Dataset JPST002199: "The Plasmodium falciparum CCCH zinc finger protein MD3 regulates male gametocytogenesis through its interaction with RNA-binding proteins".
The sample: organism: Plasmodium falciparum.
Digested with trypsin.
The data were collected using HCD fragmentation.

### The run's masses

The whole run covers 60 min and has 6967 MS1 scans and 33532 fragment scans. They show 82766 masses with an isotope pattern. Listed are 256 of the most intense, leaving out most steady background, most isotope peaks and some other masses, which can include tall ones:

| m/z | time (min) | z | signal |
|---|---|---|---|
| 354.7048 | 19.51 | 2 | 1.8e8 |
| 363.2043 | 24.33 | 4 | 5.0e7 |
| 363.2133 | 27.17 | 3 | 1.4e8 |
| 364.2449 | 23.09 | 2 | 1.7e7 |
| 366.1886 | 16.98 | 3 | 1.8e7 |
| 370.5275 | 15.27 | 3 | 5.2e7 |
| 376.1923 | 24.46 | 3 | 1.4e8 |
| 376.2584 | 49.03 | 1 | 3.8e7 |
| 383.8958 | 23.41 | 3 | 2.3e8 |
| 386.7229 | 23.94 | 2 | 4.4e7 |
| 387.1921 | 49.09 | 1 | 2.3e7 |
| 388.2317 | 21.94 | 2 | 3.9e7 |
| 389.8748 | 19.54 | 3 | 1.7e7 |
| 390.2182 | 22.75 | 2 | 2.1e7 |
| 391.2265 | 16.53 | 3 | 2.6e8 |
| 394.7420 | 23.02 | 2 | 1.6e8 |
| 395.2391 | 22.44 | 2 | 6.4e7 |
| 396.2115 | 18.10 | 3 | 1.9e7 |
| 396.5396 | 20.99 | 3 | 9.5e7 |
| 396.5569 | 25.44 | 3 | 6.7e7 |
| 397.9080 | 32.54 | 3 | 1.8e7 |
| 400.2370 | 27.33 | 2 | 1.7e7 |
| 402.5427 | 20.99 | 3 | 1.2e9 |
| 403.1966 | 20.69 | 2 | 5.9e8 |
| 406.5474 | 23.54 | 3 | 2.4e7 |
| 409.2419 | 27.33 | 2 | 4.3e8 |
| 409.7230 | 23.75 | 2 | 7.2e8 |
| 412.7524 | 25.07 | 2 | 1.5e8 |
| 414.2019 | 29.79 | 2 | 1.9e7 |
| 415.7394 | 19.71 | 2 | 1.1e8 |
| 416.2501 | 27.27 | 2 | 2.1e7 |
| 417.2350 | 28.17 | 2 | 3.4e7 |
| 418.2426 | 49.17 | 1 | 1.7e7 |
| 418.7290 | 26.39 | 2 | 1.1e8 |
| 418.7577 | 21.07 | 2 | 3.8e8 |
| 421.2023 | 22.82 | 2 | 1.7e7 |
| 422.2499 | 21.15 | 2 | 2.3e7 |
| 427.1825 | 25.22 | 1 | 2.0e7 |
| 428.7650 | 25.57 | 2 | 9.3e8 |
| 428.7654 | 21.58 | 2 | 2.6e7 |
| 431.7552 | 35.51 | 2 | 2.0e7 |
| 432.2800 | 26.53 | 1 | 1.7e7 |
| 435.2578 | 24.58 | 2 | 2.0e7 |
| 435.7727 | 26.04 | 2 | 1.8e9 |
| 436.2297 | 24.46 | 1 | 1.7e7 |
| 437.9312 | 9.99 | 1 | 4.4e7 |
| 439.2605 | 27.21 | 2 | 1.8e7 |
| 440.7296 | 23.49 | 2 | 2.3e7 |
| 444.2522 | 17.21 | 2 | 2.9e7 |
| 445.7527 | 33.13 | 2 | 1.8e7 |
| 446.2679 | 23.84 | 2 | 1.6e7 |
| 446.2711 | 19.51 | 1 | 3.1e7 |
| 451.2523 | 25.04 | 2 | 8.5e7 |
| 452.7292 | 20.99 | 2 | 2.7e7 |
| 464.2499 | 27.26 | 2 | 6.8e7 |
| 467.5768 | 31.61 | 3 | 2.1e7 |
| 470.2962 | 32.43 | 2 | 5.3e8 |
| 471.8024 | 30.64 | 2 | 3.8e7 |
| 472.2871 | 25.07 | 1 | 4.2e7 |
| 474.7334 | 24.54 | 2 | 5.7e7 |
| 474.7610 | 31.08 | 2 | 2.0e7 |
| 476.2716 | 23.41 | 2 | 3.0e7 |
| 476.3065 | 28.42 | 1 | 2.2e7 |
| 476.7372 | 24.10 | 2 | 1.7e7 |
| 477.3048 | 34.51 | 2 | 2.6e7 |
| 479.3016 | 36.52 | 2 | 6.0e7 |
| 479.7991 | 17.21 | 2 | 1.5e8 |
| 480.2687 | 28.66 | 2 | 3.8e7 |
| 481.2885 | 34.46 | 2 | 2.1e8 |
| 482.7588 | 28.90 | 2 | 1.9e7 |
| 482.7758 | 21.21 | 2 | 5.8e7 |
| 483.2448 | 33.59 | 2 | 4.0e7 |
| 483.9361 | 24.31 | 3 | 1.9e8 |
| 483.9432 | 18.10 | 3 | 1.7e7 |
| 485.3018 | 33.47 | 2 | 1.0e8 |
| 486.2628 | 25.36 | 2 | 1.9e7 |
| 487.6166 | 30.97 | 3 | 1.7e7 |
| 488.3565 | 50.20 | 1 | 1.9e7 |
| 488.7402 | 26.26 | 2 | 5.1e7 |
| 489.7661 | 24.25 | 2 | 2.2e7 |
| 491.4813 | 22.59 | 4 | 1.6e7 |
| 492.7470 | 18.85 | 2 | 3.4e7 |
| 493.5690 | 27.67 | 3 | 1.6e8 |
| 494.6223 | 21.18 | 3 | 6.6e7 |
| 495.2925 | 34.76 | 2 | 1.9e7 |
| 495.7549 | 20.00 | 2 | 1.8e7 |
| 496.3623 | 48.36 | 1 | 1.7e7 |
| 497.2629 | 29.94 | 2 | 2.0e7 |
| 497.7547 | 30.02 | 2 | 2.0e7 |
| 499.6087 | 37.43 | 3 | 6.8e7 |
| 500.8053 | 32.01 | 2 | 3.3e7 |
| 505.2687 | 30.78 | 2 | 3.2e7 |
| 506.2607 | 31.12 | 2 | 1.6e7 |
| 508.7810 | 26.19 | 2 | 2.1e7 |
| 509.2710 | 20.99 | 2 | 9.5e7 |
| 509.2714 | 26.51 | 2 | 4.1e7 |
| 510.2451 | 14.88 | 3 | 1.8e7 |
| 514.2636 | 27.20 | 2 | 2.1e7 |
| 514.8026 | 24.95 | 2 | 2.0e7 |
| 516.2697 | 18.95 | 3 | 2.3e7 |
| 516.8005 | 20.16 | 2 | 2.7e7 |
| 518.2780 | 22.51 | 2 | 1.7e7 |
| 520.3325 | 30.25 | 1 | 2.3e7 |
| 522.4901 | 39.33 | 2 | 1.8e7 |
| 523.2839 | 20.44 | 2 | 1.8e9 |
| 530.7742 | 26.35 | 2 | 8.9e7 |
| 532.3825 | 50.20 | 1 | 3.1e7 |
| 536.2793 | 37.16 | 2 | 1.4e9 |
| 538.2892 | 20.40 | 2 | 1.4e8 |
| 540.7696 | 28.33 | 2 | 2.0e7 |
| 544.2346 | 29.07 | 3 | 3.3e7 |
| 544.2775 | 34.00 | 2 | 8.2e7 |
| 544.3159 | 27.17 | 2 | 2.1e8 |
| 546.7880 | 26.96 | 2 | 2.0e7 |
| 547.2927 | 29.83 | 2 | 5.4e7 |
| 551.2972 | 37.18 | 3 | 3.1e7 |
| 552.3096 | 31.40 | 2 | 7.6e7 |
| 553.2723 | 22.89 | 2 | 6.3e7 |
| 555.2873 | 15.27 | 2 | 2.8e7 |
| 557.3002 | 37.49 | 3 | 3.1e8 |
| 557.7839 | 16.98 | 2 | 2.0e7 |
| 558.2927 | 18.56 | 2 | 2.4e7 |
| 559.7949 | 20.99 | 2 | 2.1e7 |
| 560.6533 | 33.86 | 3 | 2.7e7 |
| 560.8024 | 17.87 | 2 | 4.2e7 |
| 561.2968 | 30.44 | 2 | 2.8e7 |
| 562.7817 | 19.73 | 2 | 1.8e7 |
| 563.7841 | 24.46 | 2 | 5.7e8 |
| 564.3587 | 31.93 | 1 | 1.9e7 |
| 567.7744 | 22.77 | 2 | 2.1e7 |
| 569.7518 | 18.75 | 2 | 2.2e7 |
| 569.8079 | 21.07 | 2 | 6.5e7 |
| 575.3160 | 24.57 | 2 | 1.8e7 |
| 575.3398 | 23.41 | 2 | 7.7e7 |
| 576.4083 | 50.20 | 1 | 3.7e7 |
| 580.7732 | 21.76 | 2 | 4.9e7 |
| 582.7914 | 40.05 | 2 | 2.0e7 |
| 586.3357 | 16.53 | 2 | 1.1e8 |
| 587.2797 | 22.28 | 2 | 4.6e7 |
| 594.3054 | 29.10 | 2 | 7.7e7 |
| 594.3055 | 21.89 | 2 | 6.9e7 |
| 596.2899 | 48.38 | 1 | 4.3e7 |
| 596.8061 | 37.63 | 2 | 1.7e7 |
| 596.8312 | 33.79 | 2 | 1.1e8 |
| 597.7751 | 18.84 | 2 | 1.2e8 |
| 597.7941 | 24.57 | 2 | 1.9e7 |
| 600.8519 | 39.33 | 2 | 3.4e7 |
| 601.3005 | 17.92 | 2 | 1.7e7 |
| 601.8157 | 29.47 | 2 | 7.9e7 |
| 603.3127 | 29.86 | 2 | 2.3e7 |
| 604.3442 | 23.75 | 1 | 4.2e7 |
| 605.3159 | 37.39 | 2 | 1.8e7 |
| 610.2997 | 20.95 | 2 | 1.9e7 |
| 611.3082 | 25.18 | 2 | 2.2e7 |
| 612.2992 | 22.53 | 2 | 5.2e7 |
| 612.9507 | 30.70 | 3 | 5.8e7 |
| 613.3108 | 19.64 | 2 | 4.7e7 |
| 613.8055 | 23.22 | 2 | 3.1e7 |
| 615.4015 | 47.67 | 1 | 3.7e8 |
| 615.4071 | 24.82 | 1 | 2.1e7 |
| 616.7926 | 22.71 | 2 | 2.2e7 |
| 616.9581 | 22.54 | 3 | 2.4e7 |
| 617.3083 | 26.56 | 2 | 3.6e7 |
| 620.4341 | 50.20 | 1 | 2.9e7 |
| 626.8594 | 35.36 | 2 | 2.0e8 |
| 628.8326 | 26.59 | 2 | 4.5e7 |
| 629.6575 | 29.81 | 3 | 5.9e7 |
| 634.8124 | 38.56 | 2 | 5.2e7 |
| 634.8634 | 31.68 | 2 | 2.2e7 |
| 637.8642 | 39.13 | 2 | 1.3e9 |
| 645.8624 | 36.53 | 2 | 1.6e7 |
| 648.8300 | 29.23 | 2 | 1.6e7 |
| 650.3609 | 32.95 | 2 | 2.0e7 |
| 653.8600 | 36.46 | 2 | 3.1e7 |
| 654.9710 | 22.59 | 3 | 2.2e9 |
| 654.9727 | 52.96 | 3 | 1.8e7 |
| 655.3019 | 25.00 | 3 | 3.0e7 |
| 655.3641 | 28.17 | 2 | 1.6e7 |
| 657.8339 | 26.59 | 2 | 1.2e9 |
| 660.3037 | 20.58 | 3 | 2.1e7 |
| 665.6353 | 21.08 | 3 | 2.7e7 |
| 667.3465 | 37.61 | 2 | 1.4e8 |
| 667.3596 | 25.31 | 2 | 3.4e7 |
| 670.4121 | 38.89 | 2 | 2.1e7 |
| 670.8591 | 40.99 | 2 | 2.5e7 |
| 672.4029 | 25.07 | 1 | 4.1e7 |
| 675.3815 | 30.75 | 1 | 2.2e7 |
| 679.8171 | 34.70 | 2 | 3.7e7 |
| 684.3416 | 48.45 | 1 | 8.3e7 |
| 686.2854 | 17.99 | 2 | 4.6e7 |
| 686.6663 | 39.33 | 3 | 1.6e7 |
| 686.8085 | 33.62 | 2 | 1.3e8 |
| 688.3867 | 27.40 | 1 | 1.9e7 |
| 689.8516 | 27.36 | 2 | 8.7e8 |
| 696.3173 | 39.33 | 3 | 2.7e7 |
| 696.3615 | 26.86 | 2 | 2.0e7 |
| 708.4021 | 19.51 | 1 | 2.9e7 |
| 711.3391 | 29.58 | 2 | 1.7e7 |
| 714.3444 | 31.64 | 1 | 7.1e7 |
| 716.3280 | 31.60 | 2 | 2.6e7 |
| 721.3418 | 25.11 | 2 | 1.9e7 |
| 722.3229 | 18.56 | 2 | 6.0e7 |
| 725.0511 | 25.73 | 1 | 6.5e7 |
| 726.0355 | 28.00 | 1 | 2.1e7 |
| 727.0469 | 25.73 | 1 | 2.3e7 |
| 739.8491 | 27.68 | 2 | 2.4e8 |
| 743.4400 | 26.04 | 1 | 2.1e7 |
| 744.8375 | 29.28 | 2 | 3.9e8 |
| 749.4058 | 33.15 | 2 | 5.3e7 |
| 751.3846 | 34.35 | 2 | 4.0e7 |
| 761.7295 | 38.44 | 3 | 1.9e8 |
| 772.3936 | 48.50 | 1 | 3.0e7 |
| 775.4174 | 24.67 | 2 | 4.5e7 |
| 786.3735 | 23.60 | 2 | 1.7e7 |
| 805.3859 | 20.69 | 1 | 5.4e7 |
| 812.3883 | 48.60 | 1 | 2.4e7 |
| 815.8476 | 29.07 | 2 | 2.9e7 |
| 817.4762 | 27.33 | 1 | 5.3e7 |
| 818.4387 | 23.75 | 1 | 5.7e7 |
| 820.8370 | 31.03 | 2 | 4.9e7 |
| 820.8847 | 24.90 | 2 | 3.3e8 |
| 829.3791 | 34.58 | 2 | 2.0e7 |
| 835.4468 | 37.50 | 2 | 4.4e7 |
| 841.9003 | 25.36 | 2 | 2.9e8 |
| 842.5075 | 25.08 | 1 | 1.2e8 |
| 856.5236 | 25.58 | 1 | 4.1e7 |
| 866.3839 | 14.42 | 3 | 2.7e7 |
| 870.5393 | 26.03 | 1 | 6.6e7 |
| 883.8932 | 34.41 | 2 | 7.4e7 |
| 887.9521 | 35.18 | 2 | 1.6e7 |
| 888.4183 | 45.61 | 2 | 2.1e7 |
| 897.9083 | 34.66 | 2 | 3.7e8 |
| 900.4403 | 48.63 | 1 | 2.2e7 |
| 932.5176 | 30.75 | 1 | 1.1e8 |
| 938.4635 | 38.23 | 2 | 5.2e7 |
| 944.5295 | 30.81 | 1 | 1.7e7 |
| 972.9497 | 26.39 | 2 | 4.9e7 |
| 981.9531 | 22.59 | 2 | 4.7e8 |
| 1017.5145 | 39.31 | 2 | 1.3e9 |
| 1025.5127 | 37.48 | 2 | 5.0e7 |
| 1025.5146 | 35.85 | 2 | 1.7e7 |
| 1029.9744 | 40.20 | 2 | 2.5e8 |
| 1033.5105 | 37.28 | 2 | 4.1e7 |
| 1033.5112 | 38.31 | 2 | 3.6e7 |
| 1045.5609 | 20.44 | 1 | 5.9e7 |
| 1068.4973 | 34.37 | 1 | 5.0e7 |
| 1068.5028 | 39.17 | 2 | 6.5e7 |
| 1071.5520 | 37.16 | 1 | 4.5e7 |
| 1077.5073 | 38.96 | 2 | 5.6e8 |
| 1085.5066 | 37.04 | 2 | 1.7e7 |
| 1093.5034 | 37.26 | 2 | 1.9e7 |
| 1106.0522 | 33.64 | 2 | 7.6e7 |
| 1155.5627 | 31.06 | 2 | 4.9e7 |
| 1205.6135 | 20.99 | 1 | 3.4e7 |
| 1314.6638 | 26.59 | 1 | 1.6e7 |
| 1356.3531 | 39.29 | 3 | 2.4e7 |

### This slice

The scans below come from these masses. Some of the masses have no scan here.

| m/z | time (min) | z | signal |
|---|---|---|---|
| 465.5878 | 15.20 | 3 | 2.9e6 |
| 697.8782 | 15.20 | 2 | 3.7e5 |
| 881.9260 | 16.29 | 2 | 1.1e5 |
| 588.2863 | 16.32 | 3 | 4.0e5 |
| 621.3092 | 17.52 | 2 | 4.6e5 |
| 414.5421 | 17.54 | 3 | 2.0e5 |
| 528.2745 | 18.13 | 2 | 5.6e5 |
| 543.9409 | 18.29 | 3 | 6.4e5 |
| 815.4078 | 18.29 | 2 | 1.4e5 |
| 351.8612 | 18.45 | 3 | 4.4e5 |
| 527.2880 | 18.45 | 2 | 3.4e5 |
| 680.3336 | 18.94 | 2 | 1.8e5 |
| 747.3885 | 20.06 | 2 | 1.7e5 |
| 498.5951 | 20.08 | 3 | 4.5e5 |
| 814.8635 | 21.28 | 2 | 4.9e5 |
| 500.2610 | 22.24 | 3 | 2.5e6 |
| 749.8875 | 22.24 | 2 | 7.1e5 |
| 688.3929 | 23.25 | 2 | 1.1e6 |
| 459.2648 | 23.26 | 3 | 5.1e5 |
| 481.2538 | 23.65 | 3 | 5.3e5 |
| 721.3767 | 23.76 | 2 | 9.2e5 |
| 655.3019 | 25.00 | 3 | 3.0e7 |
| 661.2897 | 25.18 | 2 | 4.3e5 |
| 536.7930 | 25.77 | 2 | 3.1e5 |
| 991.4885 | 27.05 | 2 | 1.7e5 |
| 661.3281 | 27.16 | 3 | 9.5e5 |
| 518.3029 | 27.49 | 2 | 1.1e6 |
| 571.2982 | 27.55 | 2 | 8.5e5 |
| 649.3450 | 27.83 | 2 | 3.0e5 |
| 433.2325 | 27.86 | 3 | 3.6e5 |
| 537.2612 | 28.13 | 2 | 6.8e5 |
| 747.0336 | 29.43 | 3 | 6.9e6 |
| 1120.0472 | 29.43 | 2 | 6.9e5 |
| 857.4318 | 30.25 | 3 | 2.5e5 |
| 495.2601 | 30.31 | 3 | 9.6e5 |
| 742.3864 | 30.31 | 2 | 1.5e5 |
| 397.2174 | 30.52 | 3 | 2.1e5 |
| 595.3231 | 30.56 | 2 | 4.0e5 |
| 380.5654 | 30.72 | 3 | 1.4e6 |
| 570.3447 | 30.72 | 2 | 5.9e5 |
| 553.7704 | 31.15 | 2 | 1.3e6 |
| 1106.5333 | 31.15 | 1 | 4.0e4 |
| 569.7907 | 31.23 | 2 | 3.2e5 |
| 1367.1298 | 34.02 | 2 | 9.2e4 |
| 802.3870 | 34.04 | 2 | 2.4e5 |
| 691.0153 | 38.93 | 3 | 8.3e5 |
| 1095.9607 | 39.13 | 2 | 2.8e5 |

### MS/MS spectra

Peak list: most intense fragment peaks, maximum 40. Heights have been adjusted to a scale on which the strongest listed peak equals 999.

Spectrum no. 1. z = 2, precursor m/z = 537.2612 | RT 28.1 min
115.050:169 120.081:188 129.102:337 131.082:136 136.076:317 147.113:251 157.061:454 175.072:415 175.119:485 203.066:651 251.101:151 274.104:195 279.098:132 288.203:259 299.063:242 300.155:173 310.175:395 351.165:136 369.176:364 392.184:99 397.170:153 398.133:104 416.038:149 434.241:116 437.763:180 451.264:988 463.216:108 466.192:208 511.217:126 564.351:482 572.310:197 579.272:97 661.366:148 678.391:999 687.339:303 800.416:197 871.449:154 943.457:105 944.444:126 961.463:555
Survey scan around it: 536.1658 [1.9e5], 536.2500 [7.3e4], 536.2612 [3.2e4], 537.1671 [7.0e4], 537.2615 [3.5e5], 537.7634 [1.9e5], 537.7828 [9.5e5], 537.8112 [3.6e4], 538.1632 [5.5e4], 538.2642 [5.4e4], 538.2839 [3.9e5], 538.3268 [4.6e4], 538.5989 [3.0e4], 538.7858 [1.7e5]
Sequences that fit:
1. SDALDYVYK, probability 99%
Matched peaks: y1 (147.113); y2 (310.175); y4 (572.310); y5 (687.339); y6 (800.416); y7 (871.449); b2 (203.066); b3 (274.104); y1-H2O (129.102); b4-H2O (369.176); a2 (175.072); DAL internal (300.155); LDY internal (392.184); ALDY internal (463.216); imm(Y) (136.076)

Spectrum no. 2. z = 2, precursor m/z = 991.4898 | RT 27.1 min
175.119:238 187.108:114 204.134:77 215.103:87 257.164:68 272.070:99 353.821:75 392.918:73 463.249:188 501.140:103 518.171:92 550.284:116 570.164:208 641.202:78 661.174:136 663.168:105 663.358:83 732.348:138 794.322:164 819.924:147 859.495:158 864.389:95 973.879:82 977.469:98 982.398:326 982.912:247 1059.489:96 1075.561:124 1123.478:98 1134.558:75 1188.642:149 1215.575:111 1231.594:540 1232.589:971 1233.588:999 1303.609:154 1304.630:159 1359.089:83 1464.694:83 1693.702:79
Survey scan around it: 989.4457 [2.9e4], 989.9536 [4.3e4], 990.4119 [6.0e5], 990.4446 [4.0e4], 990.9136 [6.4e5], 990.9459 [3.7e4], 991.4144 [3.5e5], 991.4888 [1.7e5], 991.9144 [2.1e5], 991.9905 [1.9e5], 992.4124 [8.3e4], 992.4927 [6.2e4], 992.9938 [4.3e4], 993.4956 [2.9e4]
Sequences that fit:
1. DVEPSHEISEPVLSGTTGK, probability 99%
Matched peaks: y2 (204.134); y5 (463.249); y6 (550.284); y7 (663.358); y9 (859.495); y11 (1075.561); y12 (1188.642); y16++ (819.924); b2 (215.103); b7 (794.322); b10 (1123.478); a2 (187.108)

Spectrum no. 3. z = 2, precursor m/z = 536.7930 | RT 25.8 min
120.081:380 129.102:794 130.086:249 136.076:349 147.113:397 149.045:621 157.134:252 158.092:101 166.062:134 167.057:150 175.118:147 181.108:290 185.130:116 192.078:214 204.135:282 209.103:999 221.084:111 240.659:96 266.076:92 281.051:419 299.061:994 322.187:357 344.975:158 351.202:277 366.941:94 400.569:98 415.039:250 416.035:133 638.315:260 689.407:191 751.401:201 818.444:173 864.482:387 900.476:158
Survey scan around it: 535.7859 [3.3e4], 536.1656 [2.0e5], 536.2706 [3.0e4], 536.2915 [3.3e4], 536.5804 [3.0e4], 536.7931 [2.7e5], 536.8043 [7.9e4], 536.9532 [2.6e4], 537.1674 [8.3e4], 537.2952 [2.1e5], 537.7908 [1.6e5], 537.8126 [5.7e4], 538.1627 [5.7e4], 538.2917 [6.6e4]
Sequences that fit:
1. AHLLSAEFGK, probability 99%
Matched peaks: y1 (147.113); y2 (204.135); y3 (351.202); y6 (638.315); y7 (751.401); y8 (864.482); b2 (209.103); b3 (322.187); y1-H2O (129.102); y1-NH3 (130.086); a2 (181.108); imm(F) (120.081)

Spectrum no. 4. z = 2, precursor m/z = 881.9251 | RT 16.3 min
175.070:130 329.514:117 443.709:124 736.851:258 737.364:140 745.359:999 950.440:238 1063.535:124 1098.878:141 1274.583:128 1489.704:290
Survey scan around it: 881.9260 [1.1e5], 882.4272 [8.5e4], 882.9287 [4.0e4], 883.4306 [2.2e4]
Sequences that fit:
1. SSVPTNNIDKNEDTTK, probability 90%
Matched peaks: y8 (950.440); y9 (1063.535); y13 (1489.704); y13++ (745.359); b2 (175.070); y11-NH3 (1274.583); y13-NH3++ (736.851)

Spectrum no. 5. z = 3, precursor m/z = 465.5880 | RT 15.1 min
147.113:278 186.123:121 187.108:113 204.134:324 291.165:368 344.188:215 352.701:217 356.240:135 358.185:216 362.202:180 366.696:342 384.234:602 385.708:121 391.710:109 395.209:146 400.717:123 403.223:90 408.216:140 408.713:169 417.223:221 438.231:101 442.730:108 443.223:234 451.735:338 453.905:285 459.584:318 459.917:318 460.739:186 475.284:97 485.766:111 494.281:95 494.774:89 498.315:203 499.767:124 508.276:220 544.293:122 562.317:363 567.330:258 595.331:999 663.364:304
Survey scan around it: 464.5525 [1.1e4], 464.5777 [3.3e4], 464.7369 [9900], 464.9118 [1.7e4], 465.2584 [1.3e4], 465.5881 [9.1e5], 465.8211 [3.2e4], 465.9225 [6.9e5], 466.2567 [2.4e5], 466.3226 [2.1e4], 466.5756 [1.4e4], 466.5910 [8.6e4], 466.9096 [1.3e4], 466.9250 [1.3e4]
Sequences that fit:
1. RGVAPNHTSLASGK, probability 99%
Matched peaks: y1 (147.113); y2 (204.134); y3 (291.165); y4 (362.202); y5 (475.284); y6 (562.317); y7 (663.364); y8++ (400.717); b4 (384.234); b6 (595.331); b7++ (366.696); b8++ (417.223); b9++ (460.739); y2-H2O (186.123); y2-NH3 (187.108); y4-H2O (344.188); y8-H2O++ (391.710); b7-NH3++ (358.185); b8-H2O++ (408.216); b8-NH3++ (408.713); b9-H2O++ (451.735); b10-H2O++ (508.276); a4 (356.240); parent-H2O+++ (459.584); parent-NH3+++ (459.917)

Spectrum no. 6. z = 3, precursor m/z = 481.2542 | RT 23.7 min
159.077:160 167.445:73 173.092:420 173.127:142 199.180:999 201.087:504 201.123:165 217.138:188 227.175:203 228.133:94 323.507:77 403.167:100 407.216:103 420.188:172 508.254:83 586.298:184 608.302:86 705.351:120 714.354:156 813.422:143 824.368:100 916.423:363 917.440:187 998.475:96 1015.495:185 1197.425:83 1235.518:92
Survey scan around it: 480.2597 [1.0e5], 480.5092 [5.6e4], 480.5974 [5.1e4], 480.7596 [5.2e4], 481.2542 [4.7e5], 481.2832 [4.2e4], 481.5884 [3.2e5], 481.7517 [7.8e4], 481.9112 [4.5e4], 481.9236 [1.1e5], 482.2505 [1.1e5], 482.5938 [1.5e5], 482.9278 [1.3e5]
Sequences that fit:
1. LIAEVCVQSHSQK, probability 99%
Matched peaks: y5 (586.298); y6 (714.354); y7 (813.422); y7++ (407.216); y8 (916.423); y9 (1015.495); y9++ (508.254); y11++ (608.302); b2 (227.175); y3-NH3++ (173.092); y9-NH3 (998.475); a2 (199.180); AE internal (201.087); VQ internal (228.133); AEVC internal (403.167)

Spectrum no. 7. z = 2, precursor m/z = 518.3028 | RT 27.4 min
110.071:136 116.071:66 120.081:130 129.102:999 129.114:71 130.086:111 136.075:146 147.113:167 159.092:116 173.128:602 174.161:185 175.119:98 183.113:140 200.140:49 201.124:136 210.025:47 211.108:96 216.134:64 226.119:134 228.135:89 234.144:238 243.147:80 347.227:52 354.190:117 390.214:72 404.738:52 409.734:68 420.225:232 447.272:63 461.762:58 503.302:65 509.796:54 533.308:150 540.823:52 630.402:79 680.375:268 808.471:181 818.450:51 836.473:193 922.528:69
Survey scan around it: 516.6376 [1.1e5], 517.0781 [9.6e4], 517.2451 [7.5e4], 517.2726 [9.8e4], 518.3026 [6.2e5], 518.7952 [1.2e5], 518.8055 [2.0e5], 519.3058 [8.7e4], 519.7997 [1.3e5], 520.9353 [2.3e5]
Sequences that fit:
1. LNKFIWSK, probability 99%
Matched peaks: y1 (147.113); y2 (234.144); y3 (420.225); y4 (533.308); y5 (680.375); y6 (808.471); y6++ (404.738); y7 (922.528); y7++ (461.762); b2 (228.135); b4 (503.302); y1-H2O (129.102); y1-NH3 (130.086); y2-H2O (216.134); b2-NH3 (211.108); b4-H2O++ (243.147); a2 (200.140); parent-NH3++ (509.796); NKF internal (390.214); imm(F) (120.081); imm(W) (159.092)

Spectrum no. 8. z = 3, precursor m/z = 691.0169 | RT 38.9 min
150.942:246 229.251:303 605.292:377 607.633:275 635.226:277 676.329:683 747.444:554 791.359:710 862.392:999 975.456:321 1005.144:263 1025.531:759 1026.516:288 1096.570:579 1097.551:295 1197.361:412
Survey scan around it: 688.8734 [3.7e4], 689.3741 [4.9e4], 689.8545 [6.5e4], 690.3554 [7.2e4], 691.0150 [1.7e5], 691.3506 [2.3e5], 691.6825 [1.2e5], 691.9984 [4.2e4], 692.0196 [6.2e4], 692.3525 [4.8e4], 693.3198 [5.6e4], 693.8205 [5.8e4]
Sequences that fit:
1. KLASFSLYDALADASEQNK, probability 90%
Matched peaks: y5 (605.292); y6 (676.329); y7 (791.359); y8 (862.392); b7 (747.444); b9 (1025.531); b10 (1096.570)

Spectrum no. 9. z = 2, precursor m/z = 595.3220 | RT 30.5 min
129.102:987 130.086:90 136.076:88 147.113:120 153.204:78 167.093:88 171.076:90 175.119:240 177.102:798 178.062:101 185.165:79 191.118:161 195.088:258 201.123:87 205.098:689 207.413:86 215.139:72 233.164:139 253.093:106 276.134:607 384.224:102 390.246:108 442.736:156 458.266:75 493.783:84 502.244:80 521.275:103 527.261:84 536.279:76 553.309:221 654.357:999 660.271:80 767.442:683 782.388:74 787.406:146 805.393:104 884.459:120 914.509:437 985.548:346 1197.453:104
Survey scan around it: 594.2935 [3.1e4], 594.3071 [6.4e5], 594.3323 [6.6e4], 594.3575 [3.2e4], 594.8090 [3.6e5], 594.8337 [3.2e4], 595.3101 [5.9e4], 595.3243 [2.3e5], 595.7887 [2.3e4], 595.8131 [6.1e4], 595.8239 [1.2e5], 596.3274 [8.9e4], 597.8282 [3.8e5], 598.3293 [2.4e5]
Sequences that fit:
1. GFAFITYSKR, probability 99%
Matched peaks: y1 (175.119); y3 (390.246); y4 (553.309); y5 (654.357); y6 (767.442); y6++ (384.224); y7 (914.509); y8 (985.548); b2 (205.098); b3 (276.134); b7-H2O (782.388); a2 (177.102); IT internal (215.139); imm(Y) (136.076)

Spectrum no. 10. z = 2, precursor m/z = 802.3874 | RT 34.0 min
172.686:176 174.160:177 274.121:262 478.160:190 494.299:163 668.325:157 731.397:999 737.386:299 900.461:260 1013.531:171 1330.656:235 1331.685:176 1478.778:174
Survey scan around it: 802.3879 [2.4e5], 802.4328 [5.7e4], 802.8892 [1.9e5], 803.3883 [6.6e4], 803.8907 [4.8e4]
Sequences that fit:
1. IC[+57.0215]STEIYGDAFLSK, probability 90%
Matched peaks: y4 (494.299); y7 (737.386); y9 (1013.531); y12 (1330.656); b2 (274.121); C[+57.0215]STE internal (478.160)

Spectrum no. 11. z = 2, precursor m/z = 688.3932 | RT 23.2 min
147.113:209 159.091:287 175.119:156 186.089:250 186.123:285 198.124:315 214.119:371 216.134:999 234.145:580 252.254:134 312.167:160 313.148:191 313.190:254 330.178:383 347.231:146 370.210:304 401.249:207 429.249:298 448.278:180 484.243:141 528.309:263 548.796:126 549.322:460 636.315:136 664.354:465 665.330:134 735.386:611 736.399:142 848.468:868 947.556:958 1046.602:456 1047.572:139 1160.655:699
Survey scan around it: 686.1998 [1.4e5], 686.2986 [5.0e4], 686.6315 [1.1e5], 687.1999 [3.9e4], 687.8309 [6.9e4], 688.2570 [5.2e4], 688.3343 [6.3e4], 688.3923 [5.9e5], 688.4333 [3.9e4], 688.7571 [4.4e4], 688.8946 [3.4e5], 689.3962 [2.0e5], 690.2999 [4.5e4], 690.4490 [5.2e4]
Sequences that fit:
1. SKNVVLADTTISK, probability 99%
Matched peaks: y1 (147.113); y2 (234.145); y3 (347.231); y4 (448.278); y5 (549.322); y6 (664.354); y7 (735.386); y8 (848.468); y9 (947.556); y10 (1046.602); y11 (1160.655); b2 (216.134); b3 (330.178); b4 (429.249); b5 (528.309); b2-H2O (198.124); b3-H2O (312.167); b3-NH3 (313.148); a4 (401.249); NV-CO internal (186.123); NV internal (214.119); NVV internal (313.190)

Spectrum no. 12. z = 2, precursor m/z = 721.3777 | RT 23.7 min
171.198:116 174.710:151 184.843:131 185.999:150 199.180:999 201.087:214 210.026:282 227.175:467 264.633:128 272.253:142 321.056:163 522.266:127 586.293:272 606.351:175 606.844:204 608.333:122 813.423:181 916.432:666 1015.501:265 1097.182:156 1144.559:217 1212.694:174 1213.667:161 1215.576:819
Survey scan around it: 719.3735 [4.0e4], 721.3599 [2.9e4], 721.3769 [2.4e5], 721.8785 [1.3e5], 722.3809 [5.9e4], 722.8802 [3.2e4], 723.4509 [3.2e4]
Same neutral mass as scan 6, in a different charge state and at about the same time. Recurring here: scan 6's b2, y5, y7, y8 and y9.
Sequences that fit:
1. LIAEVCVQSHSQK, probability 99%
Matched peaks: y5 (586.293); y7 (813.423); y8 (916.432); y9 (1015.501); y10 (1144.559); y11 (1215.576); b2 (227.175); a2 (199.180); AE internal (201.087)

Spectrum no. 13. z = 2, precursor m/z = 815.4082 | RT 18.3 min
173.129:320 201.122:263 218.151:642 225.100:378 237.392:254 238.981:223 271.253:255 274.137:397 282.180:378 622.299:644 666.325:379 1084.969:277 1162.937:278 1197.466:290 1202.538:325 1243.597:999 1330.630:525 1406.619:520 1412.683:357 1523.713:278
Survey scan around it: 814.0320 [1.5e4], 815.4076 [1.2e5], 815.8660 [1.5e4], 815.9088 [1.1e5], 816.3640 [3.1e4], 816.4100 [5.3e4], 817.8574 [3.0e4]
Sequences that fit:
1. ISVSPENSRPETDAK, probability 90%
Matched peaks: y2 (218.151); y11 (1243.597); y11++ (622.299); y12 (1330.630); b2 (201.122); b13 (1412.683); b3-H2O (282.180); a2 (173.129)

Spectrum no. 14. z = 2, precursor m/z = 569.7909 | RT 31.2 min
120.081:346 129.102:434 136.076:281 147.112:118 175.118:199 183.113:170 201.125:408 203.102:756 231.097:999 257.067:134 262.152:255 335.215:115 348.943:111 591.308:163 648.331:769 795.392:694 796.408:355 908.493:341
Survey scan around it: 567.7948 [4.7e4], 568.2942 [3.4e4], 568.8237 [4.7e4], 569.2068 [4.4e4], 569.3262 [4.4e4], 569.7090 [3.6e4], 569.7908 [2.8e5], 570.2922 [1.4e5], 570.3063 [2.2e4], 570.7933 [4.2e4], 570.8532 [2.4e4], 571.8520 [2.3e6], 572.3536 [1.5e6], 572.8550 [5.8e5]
Sequences that fit:
1. TELFGISESR, probability 99%
Matched peaks: y1 (175.118); y2 (262.152); y5 (591.308); y6 (648.331); y7 (795.392); y8 (908.493); b2 (231.097); a2 (203.102); IS-H2O internal (183.113); IS internal (201.125); imm(F) (120.081)

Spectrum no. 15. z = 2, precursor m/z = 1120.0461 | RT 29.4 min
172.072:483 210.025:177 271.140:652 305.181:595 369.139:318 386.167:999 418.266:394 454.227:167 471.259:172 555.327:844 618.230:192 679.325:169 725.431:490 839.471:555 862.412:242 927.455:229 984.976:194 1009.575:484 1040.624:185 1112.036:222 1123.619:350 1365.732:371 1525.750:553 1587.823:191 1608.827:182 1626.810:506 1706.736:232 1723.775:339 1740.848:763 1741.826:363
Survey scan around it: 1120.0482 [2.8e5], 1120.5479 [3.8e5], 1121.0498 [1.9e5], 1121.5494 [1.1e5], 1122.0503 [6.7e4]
Sequences that fit:
1. NGVDINTC[+57.0215]NQNGLNGLHLASK, probability 99%
Matched peaks: y3 (305.181); y4 (418.266); y5 (555.327); y7 (725.431); y8 (839.471); y10 (1009.575); y11 (1123.619); y13 (1365.732); y14 (1525.750); y15 (1626.810); y16 (1740.848); y17++ (927.455); y18++ (984.976); b2 (172.072); b3 (271.140); b4 (386.167); y16-NH3++ (862.412); b4-NH3 (369.139)

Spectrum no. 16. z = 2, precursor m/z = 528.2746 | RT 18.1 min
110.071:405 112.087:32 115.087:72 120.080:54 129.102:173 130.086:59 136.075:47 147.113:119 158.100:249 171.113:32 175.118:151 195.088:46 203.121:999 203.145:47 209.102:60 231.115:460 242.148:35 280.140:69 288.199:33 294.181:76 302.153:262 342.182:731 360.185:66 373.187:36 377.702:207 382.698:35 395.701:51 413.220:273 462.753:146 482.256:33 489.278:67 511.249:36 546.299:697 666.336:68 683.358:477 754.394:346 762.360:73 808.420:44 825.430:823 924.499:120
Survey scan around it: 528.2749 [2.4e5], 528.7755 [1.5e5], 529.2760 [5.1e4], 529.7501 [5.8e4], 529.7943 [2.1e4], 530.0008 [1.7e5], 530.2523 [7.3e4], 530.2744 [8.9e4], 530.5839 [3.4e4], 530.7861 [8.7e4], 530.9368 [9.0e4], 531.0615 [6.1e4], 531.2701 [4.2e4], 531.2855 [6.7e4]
Sequences that fit:
1. MVAAHGNSLR, probability 99%
Matched peaks: y1 (175.118); y2 (288.199); y4 (489.278); y5 (546.299); y6 (683.358); y6++ (342.182); y7 (754.394); y7++ (377.702); y8 (825.430); y8++ (413.220); y9 (924.499); y9++ (462.753); b2 (231.115); b3 (302.153); b4 (373.187); y6-NH3 (666.336); a2 (203.121); VA internal (171.113); HG internal (195.088); AH internal (209.102); VAA internal (242.148); AAH internal (280.140); imm(H) (110.071); imm(R-NH3) (112.087)

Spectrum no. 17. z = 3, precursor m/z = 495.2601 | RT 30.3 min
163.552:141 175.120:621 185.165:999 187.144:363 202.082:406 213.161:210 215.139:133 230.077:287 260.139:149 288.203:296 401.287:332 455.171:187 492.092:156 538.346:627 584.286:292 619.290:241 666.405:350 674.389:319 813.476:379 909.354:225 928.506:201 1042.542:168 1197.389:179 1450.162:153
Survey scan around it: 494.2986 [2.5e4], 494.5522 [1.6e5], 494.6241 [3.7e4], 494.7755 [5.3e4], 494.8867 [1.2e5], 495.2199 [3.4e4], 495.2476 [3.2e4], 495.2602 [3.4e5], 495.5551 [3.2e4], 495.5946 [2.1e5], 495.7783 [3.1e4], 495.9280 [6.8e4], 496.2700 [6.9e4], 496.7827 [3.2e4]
Sequences that fit:
1. VIDNNDFQHILR, probability 99%
Matched peaks: y1 (175.120); y2 (288.203); y3 (401.287); y4 (538.346); y5 (666.405); y6 (813.476); y7 (928.506); y8 (1042.542); b2 (213.161); a2 (185.165); DN-CO internal (202.082); DN internal (230.077)

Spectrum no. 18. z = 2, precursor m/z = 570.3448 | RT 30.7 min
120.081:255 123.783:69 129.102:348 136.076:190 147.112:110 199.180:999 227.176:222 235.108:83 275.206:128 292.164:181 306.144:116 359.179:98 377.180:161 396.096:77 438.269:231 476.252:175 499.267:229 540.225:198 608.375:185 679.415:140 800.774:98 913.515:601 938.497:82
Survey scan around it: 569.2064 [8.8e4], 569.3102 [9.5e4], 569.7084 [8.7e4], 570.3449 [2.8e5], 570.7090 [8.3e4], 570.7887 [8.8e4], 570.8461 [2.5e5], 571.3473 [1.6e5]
Sequences that fit:
1. LISFAAVYKK, probability 99%
Matched peaks: y1 (147.112); y2 (275.206); y3 (438.269); y5 (608.375); y6 (679.415); y8 (913.515); b2 (227.176); y1-H2O (129.102); a2 (199.180); SF internal (235.108); YK internal (292.164); SFA internal (306.144); SFAA internal (377.180); imm(F) (120.081); imm(Y) (136.076)

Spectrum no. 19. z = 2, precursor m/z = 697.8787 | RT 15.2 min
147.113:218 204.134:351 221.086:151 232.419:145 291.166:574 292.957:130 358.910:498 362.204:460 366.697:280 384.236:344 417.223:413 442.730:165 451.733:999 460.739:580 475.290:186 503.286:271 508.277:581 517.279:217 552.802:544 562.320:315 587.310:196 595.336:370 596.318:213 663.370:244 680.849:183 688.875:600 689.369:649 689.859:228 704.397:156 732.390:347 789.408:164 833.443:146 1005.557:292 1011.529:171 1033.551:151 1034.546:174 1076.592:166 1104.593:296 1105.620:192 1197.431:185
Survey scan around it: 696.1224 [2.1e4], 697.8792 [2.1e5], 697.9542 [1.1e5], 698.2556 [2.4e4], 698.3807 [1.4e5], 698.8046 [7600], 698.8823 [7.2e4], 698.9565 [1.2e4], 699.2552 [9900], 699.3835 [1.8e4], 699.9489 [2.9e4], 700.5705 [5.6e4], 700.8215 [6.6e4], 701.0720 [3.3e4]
The same neutral mass as scan 5, at another charge and at about the same time. Shared peaks include scan 5's b9++, y1, y2, y3, y4, y5, y6 and y7.
Sequences that fit:
1. RGVAPNHTSLASGK, probability 99%
Matched peaks: y1 (147.113); y2 (204.134); y3 (291.166); y4 (362.204); y5 (475.290); y6 (562.320); y7 (663.370); y10 (1011.529); b4 (384.236); b6 (595.336); b7 (732.390); b7++ (366.697); b8 (833.443); b8++ (417.223); b9++ (460.739); b10 (1033.551); b10++ (517.279); b11 (1104.593); b11++ (552.802); b12++ (596.318); b9-H2O++ (451.733); b10-H2O++ (508.277); b12-H2O++ (587.310); a7 (704.397); a10 (1005.557); a11 (1076.592); parent-H2O++ (688.875); parent-NH3++ (689.369); b10 iso1 (1034.546)

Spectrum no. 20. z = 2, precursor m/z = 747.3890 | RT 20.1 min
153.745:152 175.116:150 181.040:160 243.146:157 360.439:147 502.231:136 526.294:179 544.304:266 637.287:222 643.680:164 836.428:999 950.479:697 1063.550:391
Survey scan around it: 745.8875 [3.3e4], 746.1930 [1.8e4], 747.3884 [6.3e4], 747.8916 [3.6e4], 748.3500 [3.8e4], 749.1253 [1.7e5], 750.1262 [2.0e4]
Sequences that fit:
1. TSNKLNPVSYNTR, probability 90%
Matched peaks: y1 (175.116); y7 (836.428); y8 (950.479); y9 (1063.550); b5 (544.304); b5-H2O (526.294); NK internal (243.146)

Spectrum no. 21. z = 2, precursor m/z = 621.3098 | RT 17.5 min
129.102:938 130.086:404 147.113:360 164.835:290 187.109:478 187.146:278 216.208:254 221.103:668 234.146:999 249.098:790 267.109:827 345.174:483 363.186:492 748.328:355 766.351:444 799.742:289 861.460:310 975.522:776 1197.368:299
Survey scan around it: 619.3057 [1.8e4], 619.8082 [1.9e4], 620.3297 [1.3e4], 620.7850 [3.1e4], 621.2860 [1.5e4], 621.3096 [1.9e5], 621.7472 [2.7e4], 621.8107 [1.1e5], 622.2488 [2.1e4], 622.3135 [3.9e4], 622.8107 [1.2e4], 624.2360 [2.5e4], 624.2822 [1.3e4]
Sequences that fit:
1. EHNGTNLIESK, probability 99%
Matched peaks: y1 (147.113); y2 (234.146); y3 (363.186); y8 (861.460); y9 (975.522); b2 (267.109); b7 (766.351); y1-H2O (129.102); y1-NH3 (130.086); y3-H2O (345.174); b2-H2O (249.098); b7-H2O (748.328)

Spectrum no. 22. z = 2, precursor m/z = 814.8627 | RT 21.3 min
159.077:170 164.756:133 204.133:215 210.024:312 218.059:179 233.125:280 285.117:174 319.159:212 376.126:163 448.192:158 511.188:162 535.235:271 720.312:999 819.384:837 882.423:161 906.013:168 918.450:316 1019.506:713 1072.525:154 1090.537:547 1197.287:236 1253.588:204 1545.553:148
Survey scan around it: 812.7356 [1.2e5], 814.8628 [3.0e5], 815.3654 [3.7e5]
Sequences that fit:
1. ASGC[+57.0215]YATVVGQSEDGK, probability 99%
Matched peaks: y2 (204.133); y3 (319.159); y5 (535.235); y7 (720.312); y8 (819.384); y9 (918.450); y10 (1019.506); y11 (1090.537); y12 (1253.588); b2 (159.077); b4 (376.126); y11-H2O (1072.525); GC[+57.0215] internal (218.059)

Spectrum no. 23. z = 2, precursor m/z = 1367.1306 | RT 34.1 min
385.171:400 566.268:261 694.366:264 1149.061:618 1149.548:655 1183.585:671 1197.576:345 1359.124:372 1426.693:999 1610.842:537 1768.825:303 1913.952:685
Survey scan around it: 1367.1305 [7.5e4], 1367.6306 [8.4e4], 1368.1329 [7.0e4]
Sequences that fit:
1. YDSAPATDGSGTALGWTVAW[+31.9898]KNNYR, probability 35%
2. other, probability 65%
Matched peaks: y4 (566.268); y5 (694.366); y9 (1183.585); y11 (1426.693); y21++ (1149.061); PATD internal (385.171)

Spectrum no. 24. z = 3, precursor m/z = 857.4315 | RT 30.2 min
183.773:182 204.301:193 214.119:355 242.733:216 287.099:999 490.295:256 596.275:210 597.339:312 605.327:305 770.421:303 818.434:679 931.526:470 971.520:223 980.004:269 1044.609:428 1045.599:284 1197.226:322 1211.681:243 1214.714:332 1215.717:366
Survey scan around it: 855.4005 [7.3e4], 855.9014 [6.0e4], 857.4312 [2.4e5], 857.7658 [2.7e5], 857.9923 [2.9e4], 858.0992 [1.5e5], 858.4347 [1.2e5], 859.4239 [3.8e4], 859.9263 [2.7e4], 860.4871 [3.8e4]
Sequences that fit:
1. NGDVNLNGNTNNEGLLINVDTNKK, probability 90%
Matched peaks: y4 (490.295); y5 (605.327); y7 (818.434); y8 (931.526); y9 (1044.609); y11 (1214.714); b3 (287.099); b6-NH3 (596.275); VN internal (214.119); y11 iso1 (1215.717)

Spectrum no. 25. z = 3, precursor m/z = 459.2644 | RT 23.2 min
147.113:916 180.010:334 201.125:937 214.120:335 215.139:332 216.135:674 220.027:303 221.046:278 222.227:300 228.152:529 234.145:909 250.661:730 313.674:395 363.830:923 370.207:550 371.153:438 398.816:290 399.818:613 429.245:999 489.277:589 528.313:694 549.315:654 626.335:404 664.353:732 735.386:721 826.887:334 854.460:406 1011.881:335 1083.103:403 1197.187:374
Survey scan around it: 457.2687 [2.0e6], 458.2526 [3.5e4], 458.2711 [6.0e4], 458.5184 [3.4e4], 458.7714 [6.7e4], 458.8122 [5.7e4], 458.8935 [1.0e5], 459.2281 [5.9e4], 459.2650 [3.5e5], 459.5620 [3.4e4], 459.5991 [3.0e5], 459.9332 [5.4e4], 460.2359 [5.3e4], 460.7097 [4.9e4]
The same neutral mass as scan 11, at another charge and at about the same time. The peaks in common include scan 11's b2, b4, b5, y1, y2, y6 and y7.
Sequences that fit:
1. SKNVVLADTTISK, probability 99%
Matched peaks: y1 (147.113); y2 (234.145); y6 (664.353); y7 (735.386); b2 (216.135); b4 (429.245); b5 (528.313)

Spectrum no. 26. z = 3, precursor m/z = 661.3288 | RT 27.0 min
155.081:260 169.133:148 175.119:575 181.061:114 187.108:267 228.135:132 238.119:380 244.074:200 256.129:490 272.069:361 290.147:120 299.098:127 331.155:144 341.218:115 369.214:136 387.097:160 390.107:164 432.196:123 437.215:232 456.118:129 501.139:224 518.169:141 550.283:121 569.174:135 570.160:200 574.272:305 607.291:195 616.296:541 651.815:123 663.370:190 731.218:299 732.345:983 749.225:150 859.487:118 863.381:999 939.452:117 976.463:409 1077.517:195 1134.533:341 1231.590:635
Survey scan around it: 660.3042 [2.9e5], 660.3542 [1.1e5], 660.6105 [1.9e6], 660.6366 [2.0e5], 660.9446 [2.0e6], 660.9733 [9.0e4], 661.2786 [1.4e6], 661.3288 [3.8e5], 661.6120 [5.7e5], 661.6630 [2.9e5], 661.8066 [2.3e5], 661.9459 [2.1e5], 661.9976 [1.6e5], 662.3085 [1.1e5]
The same neutral mass as scan 2, in a different charge state and at about the same time. The peaks in common include that scan's y6, y7 and y9.
Sequences that fit:
1. DVEPSHEISEPVLSGTTGK, probability 60%
2. other, probability 40%
Matched peaks: y6 (550.283); y7 (663.370); y9 (859.487); a2 (187.108)
Probable co-eluting peptide: QC[+57.0215]DNC[+57.0215]APGTLMASHFDR (3+), giving y1 (175.119); y2 (290.147); y3 (437.215); b4 (518.169); y4 (574.272); y6 (732.345); y7 (863.381); y8 (976.463); y9 (1077.517); y10 (1134.533); y11 (1231.590)

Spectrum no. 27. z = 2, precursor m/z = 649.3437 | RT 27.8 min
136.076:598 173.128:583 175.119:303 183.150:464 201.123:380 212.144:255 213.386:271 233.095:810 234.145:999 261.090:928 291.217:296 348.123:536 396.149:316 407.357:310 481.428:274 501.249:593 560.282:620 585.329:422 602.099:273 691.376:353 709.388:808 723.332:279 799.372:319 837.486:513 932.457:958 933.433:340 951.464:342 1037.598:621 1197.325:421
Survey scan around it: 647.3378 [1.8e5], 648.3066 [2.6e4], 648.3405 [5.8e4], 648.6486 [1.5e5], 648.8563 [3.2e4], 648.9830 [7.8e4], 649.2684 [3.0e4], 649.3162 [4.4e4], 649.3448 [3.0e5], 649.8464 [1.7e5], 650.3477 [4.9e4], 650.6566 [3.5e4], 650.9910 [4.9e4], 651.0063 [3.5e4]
Sequences that fit:
1. MESLKTNFLSK, probability 99%
Matched peaks: y2 (234.145); y6 (709.388); y7 (837.486); y9 (1037.598); b2 (261.090); b3 (348.123); b8 (951.464); y6-H2O (691.376); a2 (233.095); SL-CO internal (173.128); SL internal (201.123)

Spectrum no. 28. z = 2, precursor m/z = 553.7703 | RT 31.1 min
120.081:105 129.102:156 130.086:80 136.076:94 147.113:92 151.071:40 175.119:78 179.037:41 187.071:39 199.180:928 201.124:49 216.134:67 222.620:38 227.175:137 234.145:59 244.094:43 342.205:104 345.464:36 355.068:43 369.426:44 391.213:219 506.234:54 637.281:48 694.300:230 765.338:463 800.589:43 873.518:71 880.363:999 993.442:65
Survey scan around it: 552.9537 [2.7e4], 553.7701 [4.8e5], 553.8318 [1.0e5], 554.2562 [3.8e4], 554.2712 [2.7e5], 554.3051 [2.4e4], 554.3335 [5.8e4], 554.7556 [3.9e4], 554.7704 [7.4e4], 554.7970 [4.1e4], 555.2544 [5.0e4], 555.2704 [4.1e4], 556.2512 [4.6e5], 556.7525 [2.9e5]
Sequences that fit:
1. LIDAGMDICR, probability 99%
Matched peaks: y1 (175.119); y3 (391.213); y4 (506.234); y5 (637.281); y6 (694.300); y7 (765.338); y8 (880.363); y9 (993.442); b2 (227.175); b3 (342.205); a2 (199.180); DA internal (187.071); DAG internal (244.094)

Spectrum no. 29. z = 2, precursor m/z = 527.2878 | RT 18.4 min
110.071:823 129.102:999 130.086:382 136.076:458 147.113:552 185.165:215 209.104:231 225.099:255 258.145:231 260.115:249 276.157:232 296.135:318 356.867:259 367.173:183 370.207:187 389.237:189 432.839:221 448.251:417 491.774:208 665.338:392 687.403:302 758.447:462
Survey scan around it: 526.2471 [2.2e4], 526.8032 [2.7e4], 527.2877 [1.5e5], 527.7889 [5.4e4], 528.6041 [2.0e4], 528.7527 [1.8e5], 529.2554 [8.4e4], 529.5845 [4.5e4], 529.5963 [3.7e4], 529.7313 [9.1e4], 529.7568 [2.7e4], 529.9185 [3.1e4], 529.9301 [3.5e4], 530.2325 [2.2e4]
Sequences that fit:
1. ASHALNALEK, probability 99%
Matched peaks: y1 (147.113); y2 (276.157); y3 (389.237); y6 (687.403); y7 (758.447); y8++ (448.251); y9++ (491.774); b3 (296.135); b4 (367.173); b7 (665.338); y1-H2O (129.102); y1-NH3 (130.086); y2-H2O (258.145); HA internal (209.104); SH internal (225.099); ALNA internal (370.207); imm(H) (110.071)

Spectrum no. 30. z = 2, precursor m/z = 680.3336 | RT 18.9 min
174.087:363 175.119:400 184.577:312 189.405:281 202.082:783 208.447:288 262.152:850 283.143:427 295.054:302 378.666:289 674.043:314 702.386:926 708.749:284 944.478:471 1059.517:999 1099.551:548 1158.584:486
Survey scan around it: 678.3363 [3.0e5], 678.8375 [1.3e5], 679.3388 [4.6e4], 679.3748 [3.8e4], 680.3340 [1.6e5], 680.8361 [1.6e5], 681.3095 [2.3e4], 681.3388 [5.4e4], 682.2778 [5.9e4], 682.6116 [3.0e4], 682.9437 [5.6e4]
Sequences that fit:
1. NSVDNQSNVLNR, probability 90%
Matched peaks: y1 (175.119); y6 (702.386); y8 (944.478); y9 (1059.517); y10 (1158.584); b2 (202.082); b3-H2O (283.143); a2 (174.087)

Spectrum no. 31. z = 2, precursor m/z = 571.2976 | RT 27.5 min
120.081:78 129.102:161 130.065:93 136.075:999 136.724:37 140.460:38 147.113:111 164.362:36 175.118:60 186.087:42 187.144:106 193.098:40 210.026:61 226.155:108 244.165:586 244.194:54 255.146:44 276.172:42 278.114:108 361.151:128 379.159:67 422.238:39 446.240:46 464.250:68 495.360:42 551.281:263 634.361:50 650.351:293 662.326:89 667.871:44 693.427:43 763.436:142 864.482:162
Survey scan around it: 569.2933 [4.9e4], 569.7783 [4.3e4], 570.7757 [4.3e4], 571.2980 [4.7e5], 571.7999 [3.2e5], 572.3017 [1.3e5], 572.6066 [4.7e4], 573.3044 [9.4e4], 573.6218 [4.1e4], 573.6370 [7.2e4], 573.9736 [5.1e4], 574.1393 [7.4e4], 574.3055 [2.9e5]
Sequences that fit:
1. GGYTLVSGYPK, probability 99%
Matched peaks: y1 (147.113); y2 (244.165); y4 (464.250); y5 (551.281); y6 (650.351); y7 (763.436); y8 (864.482); b3 (278.114); b4 (379.159); y1-H2O (129.102); y2-H2O (226.155); y4-H2O (446.240); b4-H2O (361.151); imm(Y) (136.075)

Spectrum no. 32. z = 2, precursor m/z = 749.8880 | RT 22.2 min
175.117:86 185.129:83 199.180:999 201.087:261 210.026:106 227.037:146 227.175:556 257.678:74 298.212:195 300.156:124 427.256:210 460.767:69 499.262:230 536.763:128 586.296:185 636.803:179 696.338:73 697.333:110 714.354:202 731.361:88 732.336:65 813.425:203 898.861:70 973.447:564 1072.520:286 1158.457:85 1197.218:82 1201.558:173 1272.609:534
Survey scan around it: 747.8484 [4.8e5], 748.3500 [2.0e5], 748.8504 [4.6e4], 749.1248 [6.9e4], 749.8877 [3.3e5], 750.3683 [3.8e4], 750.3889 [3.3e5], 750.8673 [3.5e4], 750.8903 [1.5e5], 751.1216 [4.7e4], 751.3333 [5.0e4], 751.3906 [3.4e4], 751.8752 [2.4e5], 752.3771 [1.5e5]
Against scan 12, this peptide measures about 57.02 Da heavier. Recurring here: scan 12's b2, y5 and y7. Shifted by that mass: that scan's y8 to 973.447, y9 to 1072.520, y10 to 1201.558, y11 to 1272.609.
Sequences that fit:
1. LIAEVC[+57.0215]VQSHSQK, probability 99%
Matched peaks: y4 (499.262); y5 (586.296); y6 (714.354); y7 (813.425); y8 (973.447); y9 (1072.520); y9++ (536.763); y10 (1201.558); y11 (1272.609); y11++ (636.803); b2 (227.175); b3 (298.212); b4 (427.256); y6-H2O (696.338); y6-NH3 (697.333); a2 (199.180); IA internal (185.129); AE internal (201.087); AEV internal (300.156)

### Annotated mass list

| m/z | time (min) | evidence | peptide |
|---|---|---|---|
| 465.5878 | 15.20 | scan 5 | RGVAPNHTSLASGK |
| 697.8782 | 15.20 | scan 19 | RGVAPNHTSLASGK |
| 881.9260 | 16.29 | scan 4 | SSVPTNNIDKNEDTTK |
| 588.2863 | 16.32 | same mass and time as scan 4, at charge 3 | SSVPTNNIDKNEDTTK |
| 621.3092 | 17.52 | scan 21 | EHNGTNLIESK |
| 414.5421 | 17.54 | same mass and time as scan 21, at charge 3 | EHNGTNLIESK |
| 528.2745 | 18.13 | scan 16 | MVAAHGNSLR |
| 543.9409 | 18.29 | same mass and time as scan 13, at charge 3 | ISVSPENSRPETDAK |
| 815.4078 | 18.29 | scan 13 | ISVSPENSRPETDAK |
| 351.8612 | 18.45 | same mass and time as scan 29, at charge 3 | ASHALNALEK |
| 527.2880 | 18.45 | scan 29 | ASHALNALEK |
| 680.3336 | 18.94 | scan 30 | NSVDNQSNVLNR |
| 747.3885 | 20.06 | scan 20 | TSNKLNPVSYNTR |
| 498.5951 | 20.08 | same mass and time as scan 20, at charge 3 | TSNKLNPVSYNTR |
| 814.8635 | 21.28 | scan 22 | ASGC[+57.0215]YATVVGQSEDGK |
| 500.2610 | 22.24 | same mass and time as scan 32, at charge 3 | LIAEVC[+57.0215]VQSHSQK |
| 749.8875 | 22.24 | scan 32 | LIAEVC[+57.0215]VQSHSQK |
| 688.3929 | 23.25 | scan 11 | SKNVVLADTTISK |
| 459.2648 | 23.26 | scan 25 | SKNVVLADTTISK |
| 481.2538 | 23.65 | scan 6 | LIAEVCVQSHSQK |
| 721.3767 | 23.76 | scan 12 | LIAEVCVQSHSQK |
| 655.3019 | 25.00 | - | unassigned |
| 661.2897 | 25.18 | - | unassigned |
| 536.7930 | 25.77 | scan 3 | AHLLSAEFGK |
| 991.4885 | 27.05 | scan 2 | DVEPSHEISEPVLSGTTGK |
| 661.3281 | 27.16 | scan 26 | DVEPSHEISEPVLSGTTGK (uncertain) |
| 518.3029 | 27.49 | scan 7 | LNKFIWSK |
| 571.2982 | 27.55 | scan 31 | GGYTLVSGYPK |
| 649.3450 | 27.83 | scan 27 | MESLKTNFLSK |
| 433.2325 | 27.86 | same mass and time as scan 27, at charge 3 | MESLKTNFLSK |
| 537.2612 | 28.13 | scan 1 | SDALDYVYK |
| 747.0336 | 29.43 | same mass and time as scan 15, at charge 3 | NGVDINTC[+57.0215]NQNGLNGLHLASK |
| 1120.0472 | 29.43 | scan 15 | NGVDINTC[+57.0215]NQNGLNGLHLASK |
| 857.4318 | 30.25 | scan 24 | NGDVNLNGNTNNEGLLINVDTNKK |
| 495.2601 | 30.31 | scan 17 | VIDNNDFQHILR |
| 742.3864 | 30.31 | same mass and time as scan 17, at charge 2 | VIDNNDFQHILR |
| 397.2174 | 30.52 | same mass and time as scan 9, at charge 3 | GFAFITYSKR |
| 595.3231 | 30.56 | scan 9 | GFAFITYSKR |
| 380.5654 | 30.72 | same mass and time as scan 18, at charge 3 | LISFAAVYKK |
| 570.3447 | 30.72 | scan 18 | LISFAAVYKK |
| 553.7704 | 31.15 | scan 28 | LIDAGMDICR |
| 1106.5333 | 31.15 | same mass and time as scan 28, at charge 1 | LIDAGMDICR |
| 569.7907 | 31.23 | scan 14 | TELFGISESR |
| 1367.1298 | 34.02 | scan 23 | YDSAPATDGSGTALGWTVAW[+31.9898]KNNYR (only a guess) |
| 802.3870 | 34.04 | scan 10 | IC[+57.0215]STEIYGDAFLSK |
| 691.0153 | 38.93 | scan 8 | KLASFSLYDALADASEQNK |
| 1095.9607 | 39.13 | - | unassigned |